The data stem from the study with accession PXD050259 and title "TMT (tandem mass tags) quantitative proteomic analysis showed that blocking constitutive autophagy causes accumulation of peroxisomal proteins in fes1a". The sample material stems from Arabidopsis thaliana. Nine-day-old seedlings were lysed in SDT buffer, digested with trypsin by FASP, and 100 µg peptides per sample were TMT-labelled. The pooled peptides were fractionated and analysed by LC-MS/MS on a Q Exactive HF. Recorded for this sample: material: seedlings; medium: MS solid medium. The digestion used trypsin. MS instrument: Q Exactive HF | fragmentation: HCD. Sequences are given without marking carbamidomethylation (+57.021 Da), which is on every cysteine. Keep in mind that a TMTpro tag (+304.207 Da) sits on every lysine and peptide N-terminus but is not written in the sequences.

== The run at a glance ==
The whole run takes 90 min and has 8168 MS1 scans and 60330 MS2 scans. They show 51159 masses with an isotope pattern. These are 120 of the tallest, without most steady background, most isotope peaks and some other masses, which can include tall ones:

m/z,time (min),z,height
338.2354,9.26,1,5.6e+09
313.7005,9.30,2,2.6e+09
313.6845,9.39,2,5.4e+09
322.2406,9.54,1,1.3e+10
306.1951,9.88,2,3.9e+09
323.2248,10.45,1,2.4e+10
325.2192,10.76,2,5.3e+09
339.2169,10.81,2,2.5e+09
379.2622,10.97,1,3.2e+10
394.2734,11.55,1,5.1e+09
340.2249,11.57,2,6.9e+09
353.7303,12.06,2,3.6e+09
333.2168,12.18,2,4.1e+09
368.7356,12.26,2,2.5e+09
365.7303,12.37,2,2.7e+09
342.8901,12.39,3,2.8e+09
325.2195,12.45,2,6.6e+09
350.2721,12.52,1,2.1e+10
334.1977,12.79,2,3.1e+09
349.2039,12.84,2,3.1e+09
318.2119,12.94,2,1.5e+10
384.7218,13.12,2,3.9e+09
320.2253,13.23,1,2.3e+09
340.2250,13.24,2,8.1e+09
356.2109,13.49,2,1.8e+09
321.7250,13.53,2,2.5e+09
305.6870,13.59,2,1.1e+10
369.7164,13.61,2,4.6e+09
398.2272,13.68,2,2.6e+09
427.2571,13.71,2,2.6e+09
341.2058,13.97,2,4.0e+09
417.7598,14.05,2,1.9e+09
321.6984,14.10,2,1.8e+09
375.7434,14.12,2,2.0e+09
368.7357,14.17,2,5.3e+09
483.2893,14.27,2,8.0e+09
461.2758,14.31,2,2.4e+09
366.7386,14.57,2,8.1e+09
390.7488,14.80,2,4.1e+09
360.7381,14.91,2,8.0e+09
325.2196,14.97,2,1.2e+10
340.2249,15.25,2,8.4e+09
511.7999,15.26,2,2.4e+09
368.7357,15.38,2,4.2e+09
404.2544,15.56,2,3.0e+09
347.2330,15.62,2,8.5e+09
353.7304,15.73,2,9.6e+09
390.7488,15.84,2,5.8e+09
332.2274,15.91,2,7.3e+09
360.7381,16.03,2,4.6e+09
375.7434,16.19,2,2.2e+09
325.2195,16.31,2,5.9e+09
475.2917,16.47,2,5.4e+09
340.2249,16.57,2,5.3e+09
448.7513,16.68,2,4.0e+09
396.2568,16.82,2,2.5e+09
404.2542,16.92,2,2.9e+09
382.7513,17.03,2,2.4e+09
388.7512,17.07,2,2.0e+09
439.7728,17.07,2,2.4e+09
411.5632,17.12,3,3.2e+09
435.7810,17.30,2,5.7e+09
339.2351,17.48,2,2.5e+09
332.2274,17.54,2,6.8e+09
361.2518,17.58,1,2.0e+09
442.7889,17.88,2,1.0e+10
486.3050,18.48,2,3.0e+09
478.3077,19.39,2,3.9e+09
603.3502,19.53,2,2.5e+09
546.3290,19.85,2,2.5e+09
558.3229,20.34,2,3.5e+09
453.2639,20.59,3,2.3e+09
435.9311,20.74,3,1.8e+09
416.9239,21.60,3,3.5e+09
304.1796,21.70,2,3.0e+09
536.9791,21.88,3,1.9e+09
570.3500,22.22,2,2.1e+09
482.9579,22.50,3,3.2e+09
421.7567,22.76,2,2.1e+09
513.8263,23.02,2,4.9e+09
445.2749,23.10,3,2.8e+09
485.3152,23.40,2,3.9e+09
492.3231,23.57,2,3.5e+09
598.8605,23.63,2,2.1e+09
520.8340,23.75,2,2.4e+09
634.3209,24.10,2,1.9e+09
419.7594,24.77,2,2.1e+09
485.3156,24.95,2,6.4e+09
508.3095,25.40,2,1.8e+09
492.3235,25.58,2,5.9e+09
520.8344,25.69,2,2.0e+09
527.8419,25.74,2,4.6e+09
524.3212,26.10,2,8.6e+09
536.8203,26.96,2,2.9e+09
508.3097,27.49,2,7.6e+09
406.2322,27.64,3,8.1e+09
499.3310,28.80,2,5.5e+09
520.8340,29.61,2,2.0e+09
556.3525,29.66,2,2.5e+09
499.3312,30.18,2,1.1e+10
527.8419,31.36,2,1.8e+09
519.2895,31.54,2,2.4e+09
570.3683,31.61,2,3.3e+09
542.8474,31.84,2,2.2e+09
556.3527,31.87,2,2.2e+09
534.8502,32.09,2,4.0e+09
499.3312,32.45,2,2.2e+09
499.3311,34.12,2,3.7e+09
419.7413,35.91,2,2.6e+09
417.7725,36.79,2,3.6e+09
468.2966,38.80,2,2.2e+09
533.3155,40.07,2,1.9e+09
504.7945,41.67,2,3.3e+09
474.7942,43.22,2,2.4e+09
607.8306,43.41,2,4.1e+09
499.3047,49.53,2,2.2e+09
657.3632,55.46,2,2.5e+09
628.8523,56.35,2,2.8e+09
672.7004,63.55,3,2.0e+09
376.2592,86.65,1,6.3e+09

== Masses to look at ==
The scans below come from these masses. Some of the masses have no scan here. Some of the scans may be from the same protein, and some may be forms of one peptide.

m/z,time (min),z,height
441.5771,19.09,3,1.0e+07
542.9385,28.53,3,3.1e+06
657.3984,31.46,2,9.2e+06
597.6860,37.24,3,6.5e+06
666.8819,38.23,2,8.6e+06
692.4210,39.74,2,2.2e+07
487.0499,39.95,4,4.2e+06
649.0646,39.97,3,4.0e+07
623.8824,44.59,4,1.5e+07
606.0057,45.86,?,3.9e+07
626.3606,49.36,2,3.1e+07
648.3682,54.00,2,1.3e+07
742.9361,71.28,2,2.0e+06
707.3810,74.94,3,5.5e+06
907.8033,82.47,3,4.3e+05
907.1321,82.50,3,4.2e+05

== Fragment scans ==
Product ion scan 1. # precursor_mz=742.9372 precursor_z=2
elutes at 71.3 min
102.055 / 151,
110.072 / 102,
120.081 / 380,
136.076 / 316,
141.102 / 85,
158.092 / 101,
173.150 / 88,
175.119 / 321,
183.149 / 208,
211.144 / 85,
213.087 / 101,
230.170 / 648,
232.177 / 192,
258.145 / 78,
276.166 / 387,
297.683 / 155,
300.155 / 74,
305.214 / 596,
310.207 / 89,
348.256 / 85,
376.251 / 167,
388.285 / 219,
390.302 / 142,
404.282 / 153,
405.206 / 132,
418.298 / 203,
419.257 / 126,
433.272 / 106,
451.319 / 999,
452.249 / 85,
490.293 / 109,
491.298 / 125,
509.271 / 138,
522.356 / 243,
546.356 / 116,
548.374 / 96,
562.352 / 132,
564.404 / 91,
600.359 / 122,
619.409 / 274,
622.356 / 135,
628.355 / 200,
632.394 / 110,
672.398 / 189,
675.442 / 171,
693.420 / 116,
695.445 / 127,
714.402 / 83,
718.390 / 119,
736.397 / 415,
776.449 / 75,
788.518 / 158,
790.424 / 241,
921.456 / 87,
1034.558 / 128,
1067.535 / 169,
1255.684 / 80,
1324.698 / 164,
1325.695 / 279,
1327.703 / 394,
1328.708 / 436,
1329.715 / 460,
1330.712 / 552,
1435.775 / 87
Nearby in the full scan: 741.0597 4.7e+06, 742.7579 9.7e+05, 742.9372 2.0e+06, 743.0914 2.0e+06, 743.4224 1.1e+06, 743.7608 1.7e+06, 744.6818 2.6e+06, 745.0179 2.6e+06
Potential peptides:
1) AGLEDMLK | confident
Ion assignments: 451.319 y1 | 564.404 y2 | 695.445 y3 | 376.251 b1 | 433.272 b2 | 546.356 b3 | 790.424 b5 | 1034.558 b7 | 348.256 a1 | 102.055 imm(E) | 305.214 intact tag
Apparently also in the isolation window: ISGLIYEETR, charge 2, m/z 742.92; its peaks: 175.119 y1 | 276.166 y2 | 405.206 y3 | 562.352 b3 | 788.518 b5 | 1067.535 y9

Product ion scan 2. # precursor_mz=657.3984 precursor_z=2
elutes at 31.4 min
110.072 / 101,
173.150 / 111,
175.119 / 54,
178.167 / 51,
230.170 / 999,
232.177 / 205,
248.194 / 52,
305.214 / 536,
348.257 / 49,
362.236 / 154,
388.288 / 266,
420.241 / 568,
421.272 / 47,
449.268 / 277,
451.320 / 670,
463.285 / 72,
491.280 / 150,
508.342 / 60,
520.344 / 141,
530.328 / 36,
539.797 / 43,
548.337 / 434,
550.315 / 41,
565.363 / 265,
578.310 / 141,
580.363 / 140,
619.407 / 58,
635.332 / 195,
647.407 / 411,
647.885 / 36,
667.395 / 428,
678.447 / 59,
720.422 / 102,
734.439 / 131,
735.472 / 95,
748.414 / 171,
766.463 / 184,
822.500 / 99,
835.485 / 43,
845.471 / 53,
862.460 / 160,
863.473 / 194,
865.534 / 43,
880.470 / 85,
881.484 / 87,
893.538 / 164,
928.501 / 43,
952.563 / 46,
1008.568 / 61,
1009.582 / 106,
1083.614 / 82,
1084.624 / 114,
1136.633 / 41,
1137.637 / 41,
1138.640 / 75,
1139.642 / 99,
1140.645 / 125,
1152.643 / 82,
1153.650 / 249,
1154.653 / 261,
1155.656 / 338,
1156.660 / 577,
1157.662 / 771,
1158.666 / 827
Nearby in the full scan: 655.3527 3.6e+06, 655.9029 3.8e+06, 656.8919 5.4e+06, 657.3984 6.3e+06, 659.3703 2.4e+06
Potential peptides:
1) SGVVSEK | tentative
2) GSVVSEK | doubtful
3) GSVSVEK | doubtful
Ion assignments (top candidate): 451.320 y1 | 580.363 y2 | 667.395 y3 | 766.463 y4 | 865.534 y5 | 449.268 b2 | 548.337 b3 | 647.407 b4 | 734.439 b5 | 863.473 b6 | 530.328 b3-18 | 845.471 b6-18 | 421.272 a2 | 520.344 a3 | 619.407 a4 | 835.485 a6 | 305.214 intact tag

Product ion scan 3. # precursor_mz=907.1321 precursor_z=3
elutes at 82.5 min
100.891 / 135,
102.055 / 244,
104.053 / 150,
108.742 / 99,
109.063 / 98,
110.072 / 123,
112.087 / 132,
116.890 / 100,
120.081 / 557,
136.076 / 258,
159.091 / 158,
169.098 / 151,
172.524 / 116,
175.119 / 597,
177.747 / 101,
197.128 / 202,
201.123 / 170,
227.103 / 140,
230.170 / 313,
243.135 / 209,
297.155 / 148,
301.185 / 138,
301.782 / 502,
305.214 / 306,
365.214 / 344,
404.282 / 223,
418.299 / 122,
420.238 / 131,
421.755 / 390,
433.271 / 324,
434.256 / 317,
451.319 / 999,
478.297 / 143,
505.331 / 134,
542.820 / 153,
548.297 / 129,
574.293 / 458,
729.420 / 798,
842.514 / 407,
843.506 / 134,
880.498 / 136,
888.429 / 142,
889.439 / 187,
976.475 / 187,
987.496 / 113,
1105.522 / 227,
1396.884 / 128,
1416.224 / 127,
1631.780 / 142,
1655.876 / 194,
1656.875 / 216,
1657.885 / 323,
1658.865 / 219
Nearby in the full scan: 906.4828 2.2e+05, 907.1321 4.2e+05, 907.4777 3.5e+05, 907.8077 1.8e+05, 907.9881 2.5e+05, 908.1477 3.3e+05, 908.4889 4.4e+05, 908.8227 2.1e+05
Potential peptides:
1) GAPAQLIEAMNTLESSIN[+0.9840]GNLDR | fairly confident
Ion assignments: 175.119 y1 | 574.293 y5 | 889.439 y8 | 976.475 y9 | 1105.522 y10 | 433.271 b2 | 729.420 b5 | 842.514 b6 | 987.496 y18-17^2+ | 297.155 PAQ internal | 102.055 imm(E) | 104.053 imm(M) | 112.087 imm(R-17) | 305.214 intact tag

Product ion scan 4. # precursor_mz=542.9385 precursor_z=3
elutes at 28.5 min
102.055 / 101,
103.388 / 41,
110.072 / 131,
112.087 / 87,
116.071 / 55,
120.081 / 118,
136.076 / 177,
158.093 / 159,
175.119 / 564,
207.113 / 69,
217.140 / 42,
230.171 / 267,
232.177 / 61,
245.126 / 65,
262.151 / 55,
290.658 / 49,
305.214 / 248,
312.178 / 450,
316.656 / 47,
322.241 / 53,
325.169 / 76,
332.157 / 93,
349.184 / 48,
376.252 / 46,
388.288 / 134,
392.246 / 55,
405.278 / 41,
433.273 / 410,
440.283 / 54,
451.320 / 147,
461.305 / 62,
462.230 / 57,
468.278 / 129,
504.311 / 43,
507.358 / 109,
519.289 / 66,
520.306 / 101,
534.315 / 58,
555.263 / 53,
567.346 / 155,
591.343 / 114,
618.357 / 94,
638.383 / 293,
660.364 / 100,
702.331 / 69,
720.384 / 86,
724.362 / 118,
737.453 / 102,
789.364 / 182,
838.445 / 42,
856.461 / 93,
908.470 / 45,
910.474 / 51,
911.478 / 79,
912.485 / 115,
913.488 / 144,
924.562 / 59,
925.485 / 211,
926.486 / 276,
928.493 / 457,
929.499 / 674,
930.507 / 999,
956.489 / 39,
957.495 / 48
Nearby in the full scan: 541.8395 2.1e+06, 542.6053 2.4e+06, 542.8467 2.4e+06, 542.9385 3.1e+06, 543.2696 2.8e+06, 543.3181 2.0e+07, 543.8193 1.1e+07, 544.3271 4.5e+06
Potential peptides:
1) QM[+15.9949]SGLSFQDHR picked at isotope +1 | confident
Ion assignments: 175.119 y1 | 312.178 y2 | 555.263 y4 | 702.331 y5 | 789.364 y6 | 433.273 b1 | 724.362 b4 | 158.093 y1-17 | 660.364 b4-64 | 405.278 a1 | 110.072 imm(H) | 112.087 imm(R-17) | 120.081 imm(F) | 305.214 intact tag

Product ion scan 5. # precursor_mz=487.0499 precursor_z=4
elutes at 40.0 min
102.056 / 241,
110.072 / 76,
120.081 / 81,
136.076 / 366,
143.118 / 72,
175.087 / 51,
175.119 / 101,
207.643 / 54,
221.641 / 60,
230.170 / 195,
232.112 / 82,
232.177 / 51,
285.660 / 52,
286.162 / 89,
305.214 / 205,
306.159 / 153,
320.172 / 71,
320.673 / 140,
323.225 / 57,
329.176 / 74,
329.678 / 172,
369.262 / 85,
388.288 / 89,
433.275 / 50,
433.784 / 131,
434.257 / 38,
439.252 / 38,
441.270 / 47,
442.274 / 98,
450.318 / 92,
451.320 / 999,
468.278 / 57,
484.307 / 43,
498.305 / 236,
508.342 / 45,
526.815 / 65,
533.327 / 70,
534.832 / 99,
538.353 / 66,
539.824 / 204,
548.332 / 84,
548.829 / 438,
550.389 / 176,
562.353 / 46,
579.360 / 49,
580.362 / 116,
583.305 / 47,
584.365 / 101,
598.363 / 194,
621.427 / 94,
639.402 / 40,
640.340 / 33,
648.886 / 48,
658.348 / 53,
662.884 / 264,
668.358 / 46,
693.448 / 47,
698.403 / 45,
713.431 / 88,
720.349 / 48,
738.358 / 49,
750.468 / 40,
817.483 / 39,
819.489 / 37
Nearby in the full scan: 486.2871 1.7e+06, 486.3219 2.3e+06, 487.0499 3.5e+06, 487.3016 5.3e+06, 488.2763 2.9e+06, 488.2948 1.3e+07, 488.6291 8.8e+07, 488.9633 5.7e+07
Potential peptides:
1) KEETVEAVK | confident
Ion assignments: 451.320 y1 | 550.389 y2 | 621.427 y3 | 750.468 y4 | 369.262 b1^2+ | 433.784 b2^2+ | 498.305 b3^2+ | 548.829 b4^2+ | 598.363 b5^2+ | 662.884 b6^2+ | 698.403 b7^2+ | 539.824 b4-18^2+ | 102.056 imm(E) | 305.214 intact tag

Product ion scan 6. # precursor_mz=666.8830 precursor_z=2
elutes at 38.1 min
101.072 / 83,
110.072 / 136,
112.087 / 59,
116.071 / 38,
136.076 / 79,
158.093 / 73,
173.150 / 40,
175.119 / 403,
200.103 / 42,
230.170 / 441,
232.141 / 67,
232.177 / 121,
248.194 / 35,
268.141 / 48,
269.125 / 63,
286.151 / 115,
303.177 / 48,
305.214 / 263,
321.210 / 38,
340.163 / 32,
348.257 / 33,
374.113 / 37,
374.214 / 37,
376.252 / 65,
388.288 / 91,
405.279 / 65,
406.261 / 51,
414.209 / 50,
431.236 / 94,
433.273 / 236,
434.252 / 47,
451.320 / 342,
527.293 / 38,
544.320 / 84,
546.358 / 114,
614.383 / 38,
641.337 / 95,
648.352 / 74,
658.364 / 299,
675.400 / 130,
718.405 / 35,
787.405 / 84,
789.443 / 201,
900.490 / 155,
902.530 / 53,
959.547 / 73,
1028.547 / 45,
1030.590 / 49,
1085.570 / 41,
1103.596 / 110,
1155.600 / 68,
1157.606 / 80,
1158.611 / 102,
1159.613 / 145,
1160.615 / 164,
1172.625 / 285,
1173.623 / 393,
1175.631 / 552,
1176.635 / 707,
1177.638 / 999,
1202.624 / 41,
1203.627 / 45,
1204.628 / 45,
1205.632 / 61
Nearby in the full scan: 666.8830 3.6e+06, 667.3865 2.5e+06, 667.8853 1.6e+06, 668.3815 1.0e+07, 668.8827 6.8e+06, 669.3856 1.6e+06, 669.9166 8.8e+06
Potential peptides:
1) QLENLGAQR | confident
Ion assignments: 175.119 y1 | 303.177 y2 | 374.214 y3 | 431.236 y4 | 544.320 y5 | 658.364 y6 | 787.405 y7 | 900.490 y8 | 433.273 b1 | 546.358 b2 | 675.400 b3 | 789.443 b4 | 902.530 b5 | 959.547 b6 | 1030.590 b7 | 158.093 y1-17 | 286.151 y2-17 | 414.209 y4-17 | 527.293 y5-17 | 641.337 y6-17 | 405.279 a1 | 101.072 imm(Q) | 112.087 imm(R-17) | 305.214 intact tag

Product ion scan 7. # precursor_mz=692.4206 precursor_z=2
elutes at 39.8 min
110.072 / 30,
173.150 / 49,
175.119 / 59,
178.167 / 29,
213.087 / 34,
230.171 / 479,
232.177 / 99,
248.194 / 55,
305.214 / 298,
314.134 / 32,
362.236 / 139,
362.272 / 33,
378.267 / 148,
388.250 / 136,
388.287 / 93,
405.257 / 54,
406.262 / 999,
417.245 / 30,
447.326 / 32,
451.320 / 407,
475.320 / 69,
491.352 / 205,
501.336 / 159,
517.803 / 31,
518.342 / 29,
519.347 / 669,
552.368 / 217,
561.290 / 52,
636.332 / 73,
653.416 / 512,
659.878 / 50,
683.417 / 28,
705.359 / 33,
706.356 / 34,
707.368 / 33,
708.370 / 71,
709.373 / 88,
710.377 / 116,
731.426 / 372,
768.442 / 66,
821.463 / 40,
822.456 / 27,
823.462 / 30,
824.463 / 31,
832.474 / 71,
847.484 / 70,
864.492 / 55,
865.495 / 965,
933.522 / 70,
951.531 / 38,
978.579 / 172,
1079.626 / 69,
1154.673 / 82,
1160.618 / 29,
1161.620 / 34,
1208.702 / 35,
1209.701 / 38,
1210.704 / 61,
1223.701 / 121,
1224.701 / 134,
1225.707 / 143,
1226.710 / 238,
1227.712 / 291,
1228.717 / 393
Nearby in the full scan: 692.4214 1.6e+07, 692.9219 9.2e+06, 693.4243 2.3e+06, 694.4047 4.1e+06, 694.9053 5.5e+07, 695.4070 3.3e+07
Potential peptides:
1) TLPDTTK | confident
Ion assignments: 451.320 y1 | 552.368 y2 | 653.416 y3 | 768.442 y4 | 865.495 y5 | 978.579 y6 | 406.262 b1 | 519.347 b2 | 731.426 b4 | 832.474 b5 | 933.522 b6 | 847.484 y5-18 | 501.336 b2-18 | 378.267 a1 | 491.352 a2 | 683.417 prec-18^2+ | 213.087 PD internal | 314.134 PDT internal | 305.214 intact tag

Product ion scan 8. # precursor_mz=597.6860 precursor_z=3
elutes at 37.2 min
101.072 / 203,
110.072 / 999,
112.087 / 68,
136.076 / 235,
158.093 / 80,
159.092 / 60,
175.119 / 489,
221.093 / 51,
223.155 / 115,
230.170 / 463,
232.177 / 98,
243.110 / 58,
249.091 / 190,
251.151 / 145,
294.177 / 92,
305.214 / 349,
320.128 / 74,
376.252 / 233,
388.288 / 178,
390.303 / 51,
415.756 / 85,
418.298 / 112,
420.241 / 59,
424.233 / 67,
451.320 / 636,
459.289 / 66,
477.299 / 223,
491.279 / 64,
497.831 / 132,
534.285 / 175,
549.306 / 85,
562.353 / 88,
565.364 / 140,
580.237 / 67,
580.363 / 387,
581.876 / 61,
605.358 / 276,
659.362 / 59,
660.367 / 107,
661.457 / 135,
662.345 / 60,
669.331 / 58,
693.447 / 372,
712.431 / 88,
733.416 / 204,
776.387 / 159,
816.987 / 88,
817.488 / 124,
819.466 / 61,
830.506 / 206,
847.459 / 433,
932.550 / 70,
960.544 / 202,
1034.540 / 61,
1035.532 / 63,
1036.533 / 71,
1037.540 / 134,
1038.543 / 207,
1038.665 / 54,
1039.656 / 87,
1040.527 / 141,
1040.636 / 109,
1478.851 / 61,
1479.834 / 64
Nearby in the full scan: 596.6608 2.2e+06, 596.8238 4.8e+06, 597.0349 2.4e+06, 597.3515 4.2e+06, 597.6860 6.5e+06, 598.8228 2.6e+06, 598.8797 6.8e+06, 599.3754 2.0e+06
Potential peptides:
1) ATQQNIHLEK picked at isotope +1 | confident
Ion assignments: 451.320 y1 | 580.363 y2 | 693.447 y3 | 830.506 y4 | 415.756 y4^2+ | 376.252 b1 | 477.299 b2 | 605.358 b3 | 733.416 b4 | 847.459 b5 | 960.544 b6 | 549.306 b7^2+ | 562.353 y2-18 | 459.289 b2-18 | 819.466 a5 | 932.550 a6 | 223.155 IH-28 internal | 243.110 QN internal | 251.151 IH internal | 101.072 imm(Q) | 110.072 imm(H) | 305.214 intact tag

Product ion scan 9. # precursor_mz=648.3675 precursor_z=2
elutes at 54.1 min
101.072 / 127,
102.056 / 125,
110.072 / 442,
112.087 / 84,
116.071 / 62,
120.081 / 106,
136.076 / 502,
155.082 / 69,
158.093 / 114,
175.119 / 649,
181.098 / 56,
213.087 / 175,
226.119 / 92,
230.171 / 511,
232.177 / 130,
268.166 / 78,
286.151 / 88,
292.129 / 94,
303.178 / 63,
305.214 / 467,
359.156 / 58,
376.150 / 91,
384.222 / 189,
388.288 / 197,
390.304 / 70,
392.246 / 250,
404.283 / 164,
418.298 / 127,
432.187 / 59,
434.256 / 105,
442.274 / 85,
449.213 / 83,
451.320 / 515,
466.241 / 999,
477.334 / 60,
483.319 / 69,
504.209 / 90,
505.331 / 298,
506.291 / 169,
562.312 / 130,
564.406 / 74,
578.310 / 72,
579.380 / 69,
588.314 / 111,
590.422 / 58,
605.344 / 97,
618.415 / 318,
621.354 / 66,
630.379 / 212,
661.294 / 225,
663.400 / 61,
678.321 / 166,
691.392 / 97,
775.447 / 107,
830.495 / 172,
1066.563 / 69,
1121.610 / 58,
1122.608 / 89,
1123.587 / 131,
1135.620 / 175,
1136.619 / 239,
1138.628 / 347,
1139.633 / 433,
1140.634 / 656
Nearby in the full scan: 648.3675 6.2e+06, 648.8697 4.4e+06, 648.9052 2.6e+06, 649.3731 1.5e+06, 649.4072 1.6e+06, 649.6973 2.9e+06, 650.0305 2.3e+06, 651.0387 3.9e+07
Potential peptides:
1) SLLPDYQR | confident
Ion assignments: 175.119 y1 | 303.178 y2 | 466.241 y3 | 678.321 y5 | 392.246 b1 | 505.331 b2 | 618.415 b3 | 830.495 b5 | 1121.610 b7 | 158.093 y1-17 | 286.151 y2-17 | 449.213 y3-17 | 661.294 y5-17 | 477.334 a2 | 590.422 a3 | 376.150 PDY internal | 504.209 PDYQ internal | 101.072 imm(Q) | 112.087 imm(R-17) | 136.076 imm(Y) | 305.214 intact tag

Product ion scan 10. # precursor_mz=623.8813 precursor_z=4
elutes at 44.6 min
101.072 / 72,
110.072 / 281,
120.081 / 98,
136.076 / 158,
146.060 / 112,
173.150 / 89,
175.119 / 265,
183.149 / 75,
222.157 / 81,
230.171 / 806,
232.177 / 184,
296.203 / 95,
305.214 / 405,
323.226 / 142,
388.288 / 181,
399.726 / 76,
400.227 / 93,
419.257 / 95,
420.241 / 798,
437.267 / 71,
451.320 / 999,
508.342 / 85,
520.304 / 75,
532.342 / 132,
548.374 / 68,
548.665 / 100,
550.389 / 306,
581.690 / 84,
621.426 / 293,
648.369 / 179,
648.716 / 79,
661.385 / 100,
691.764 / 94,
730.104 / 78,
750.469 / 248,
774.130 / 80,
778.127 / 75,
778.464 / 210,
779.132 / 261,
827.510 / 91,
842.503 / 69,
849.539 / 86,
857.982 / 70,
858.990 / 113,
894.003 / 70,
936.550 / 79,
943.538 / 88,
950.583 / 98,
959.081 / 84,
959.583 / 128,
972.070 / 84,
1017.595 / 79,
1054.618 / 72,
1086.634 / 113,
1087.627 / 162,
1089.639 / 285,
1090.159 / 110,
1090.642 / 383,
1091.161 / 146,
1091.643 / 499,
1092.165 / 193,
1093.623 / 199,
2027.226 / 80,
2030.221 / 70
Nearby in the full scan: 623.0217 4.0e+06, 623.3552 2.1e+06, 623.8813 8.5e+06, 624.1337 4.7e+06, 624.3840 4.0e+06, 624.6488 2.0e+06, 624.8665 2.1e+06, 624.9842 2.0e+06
Against scan 5, the neutral mass is about 547.33 Da heavier. The peaks in common include scan 5's y1, y2, y3 and y4. Shifted by that mass, divided by the ion's charge: that scan's b6^2+ to 936.550 (b8^2+ here), b7^2+ to 972.070 (b9^2+ here).
Potential peptides:
1) N[+0.9840]KKEETVEAVK | fairly confident
Ion assignments: 451.320 y1 | 550.389 y2 | 621.426 y3 | 750.469 y4 | 849.539 y5 | 950.583 y6 | 691.764 y10^3+ | 420.241 b1 | 548.665 b6^3+ | 581.690 b7^3+ | 936.550 b8^2+ | 972.070 b9^2+ | 305.214 intact tag

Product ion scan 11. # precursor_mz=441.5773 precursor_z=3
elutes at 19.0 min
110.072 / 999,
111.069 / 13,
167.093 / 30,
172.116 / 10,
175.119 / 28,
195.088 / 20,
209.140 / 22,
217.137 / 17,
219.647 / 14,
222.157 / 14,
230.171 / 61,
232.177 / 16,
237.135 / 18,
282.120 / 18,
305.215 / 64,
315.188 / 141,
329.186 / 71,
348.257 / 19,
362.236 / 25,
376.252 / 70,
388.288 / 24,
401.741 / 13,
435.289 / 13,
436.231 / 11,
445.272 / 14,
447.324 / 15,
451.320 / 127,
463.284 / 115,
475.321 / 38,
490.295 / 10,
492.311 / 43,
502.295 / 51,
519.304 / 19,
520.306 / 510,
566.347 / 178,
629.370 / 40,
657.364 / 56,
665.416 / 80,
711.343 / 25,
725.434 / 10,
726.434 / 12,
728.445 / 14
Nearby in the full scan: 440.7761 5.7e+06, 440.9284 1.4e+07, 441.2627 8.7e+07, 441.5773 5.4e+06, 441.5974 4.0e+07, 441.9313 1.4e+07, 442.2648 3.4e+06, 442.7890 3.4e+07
Potential peptides: unidentified

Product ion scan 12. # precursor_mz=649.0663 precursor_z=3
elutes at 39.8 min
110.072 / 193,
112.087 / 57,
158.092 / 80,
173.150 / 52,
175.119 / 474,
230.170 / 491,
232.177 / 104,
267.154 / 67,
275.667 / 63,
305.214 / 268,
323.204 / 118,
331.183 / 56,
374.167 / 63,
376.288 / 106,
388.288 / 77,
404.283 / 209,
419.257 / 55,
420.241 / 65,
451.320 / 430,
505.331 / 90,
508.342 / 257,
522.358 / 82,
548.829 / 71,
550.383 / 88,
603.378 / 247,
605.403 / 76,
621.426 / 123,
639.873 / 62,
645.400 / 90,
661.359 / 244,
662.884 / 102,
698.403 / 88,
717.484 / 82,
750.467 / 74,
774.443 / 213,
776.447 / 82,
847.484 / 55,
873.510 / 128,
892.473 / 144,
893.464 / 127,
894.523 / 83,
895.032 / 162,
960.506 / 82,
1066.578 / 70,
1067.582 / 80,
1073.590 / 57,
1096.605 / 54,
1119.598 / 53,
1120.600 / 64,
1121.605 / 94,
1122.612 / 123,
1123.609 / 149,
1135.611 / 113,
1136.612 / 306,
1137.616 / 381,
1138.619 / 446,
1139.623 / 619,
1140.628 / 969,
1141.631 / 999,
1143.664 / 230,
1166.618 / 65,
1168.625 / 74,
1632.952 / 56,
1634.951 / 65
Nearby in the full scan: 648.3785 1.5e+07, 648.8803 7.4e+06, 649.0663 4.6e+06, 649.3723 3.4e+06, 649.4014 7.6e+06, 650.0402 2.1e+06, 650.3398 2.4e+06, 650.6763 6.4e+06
Same neutral mass as scan 5, at another charge and at about the same time. Shared peaks include that scan's b4^2+, b6^2+, b7^2+, y1, y2, y3 and y4.
Potential peptides:
1) KEETVEAVK | fairly confident
Ion assignments: 451.320 y1 | 550.383 y2 | 621.426 y3 | 750.467 y4 | 548.829 b4^2+ | 662.884 b6^2+ | 698.403 b7^2+ | 305.214 intact tag

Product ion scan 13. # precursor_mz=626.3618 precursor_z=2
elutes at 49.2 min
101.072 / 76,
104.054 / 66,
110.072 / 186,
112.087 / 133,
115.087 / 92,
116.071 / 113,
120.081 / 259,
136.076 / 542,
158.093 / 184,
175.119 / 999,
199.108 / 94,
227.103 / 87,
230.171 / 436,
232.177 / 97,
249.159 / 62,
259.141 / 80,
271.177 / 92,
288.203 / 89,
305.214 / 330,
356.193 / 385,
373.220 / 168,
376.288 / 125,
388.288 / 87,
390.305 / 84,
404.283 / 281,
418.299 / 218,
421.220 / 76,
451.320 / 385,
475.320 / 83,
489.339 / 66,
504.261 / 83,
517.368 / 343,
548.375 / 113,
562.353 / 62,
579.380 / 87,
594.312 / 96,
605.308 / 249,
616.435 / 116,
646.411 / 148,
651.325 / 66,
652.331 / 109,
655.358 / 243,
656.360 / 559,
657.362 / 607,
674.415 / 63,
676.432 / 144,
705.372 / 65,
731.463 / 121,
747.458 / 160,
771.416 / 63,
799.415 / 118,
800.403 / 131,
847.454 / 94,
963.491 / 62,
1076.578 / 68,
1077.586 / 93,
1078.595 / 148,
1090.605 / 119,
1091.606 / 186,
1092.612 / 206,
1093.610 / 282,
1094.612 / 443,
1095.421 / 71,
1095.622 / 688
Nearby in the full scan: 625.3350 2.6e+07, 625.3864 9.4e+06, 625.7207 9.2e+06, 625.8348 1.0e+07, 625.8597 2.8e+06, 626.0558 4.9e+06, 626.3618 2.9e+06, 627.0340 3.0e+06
Potential peptides:
1) VLETMPTR picked at isotope +1 | confident
Ion assignments: 175.119 y1 | 373.220 y3 | 504.261 y4 | 605.308 y5 | 404.283 b1 | 517.368 b2 | 646.411 b3 | 747.458 b4 | 158.093 y1-17 | 259.141 y2-17 | 356.193 y3-17 | 376.288 a1 | 104.054 imm(M) | 112.087 imm(R-17) | 305.214 intact tag

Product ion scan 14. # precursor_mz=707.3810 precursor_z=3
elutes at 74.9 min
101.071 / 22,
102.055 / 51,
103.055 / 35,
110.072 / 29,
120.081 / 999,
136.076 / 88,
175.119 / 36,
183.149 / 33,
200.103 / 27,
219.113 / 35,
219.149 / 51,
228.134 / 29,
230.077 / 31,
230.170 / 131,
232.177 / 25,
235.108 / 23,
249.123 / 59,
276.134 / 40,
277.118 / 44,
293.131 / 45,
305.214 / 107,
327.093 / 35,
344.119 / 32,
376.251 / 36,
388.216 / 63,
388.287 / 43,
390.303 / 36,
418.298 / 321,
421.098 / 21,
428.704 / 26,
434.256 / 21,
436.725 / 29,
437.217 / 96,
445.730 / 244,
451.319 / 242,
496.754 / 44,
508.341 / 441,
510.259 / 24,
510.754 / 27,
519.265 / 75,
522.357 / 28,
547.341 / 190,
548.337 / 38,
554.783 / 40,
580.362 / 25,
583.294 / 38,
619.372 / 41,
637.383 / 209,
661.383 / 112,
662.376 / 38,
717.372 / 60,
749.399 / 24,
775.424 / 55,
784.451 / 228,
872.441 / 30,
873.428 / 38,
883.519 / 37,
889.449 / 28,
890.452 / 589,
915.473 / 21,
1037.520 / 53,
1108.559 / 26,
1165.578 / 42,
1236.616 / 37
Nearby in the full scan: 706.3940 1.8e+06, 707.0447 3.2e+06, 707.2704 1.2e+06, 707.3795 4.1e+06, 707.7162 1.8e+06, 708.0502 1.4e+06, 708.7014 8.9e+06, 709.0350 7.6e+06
Potential peptides:
1) LENNDFAGAVFEGK picked at isotope +1 | confident
Ion assignments: 451.319 y1 | 508.341 y2 | 637.383 y3 | 784.451 y4 | 883.519 y5 | 418.298 b1 | 547.341 b2 | 661.383 b3 | 775.424 b4 | 890.452 b5 | 1037.520 b6 | 1108.559 b7 | 1165.578 b8 | 1236.616 b9 | 619.372 y3-18 | 872.441 b5-18 | 873.428 b5-17 | 390.303 a1 | 200.103 AGA internal | 219.113 FA internal | 228.134 GAV internal | 230.077 ND internal | 249.123 FE-28 internal | 276.134 FAG internal | 277.118 FE internal | 344.119 NND internal | 102.055 imm(E) | 120.081 imm(F) | 305.214 intact tag

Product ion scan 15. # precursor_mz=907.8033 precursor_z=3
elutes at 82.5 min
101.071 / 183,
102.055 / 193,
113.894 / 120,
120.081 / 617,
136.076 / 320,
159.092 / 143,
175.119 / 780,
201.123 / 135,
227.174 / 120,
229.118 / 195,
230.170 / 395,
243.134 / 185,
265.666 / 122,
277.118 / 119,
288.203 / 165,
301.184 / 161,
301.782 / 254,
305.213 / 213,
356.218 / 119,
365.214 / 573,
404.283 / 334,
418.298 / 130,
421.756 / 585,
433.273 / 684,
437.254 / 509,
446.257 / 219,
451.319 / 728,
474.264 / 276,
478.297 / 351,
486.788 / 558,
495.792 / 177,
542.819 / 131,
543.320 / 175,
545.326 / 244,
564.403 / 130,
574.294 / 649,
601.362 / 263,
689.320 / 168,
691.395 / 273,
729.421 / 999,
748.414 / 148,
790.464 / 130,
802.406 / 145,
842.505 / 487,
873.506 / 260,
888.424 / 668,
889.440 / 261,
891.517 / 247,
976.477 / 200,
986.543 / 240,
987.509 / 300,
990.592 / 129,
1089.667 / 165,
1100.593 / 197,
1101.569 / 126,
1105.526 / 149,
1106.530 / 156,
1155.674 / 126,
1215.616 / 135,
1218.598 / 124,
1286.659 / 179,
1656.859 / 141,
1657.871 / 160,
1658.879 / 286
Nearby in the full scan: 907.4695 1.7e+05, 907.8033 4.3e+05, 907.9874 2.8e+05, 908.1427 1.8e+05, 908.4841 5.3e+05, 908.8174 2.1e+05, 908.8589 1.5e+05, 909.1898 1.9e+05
Potential peptides:
1) GAPAQLIEAMNTLESSIN[+0.9840]GNLDR picked at isotope +2 | fairly confident
Ion assignments: 175.119 y1 | 574.294 y5 | 689.320 y6 | 802.406 y7 | 889.440 y8 | 976.477 y9 | 1218.598 y11 | 433.273 b2 | 601.362 b4 | 729.421 b5 | 842.505 b6 | 1155.674 b9 | 356.218 LIE internal | 101.071 imm(Q) | 102.055 imm(E) | 305.213 intact tag

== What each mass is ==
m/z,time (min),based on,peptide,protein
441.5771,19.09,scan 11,not assigned,-
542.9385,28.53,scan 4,QM[+15.9949]SGLSFQDHR picked at isotope +1,BRO1
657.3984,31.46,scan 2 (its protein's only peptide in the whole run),SGVVSEK (only a guess),"hypothetical protein (A0A7G2E6K8), if the peptide is right (rests on one peptide)"
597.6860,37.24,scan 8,ATQQNIHLEK picked at isotope +1,BRO1
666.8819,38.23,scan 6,QLENLGAQR,BRO1
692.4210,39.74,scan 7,TLPDTTK,RPL10
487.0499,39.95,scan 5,KEETVEAVK,RPL10
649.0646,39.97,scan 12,KEETVEAVK,RPL10
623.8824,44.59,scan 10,N[+0.9840]KKEETVEAVK,RPL10
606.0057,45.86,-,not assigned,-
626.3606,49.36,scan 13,VLETMPTR picked at isotope +1,RPL10
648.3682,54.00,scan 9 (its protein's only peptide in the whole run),SLLPDYQR,CTEXP (rests on one peptide)
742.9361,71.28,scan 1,AGLEDMLK,BRO1
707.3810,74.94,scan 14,LENNDFAGAVFEGK picked at isotope +1,RPL10
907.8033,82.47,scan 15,GAPAQLIEAMNTLESSIN[+0.9840]GNLDR picked at isotope +2,BRO1
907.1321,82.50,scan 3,GAPAQLIEAMNTLESSIN[+0.9840]GNLDR,BRO1

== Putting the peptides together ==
- Scans 1, 3, 4, 6, 8 and 15: 5 peptides of Vacuolar-sorting protein BRO1 (BRO1, F4HXZ1). These scans cover residues 112-121, 299-321, 571-587 and 721-731 of its 846 residues.
- Scans 5, 7, 10, 12, 13 and 14: 5 peptides of Large ribosomal subunit protein uL10c (RPL10, Q9FY50). These scans cover residues 46-56, 84-90, 145-158 and 167-174 of its 220 residues.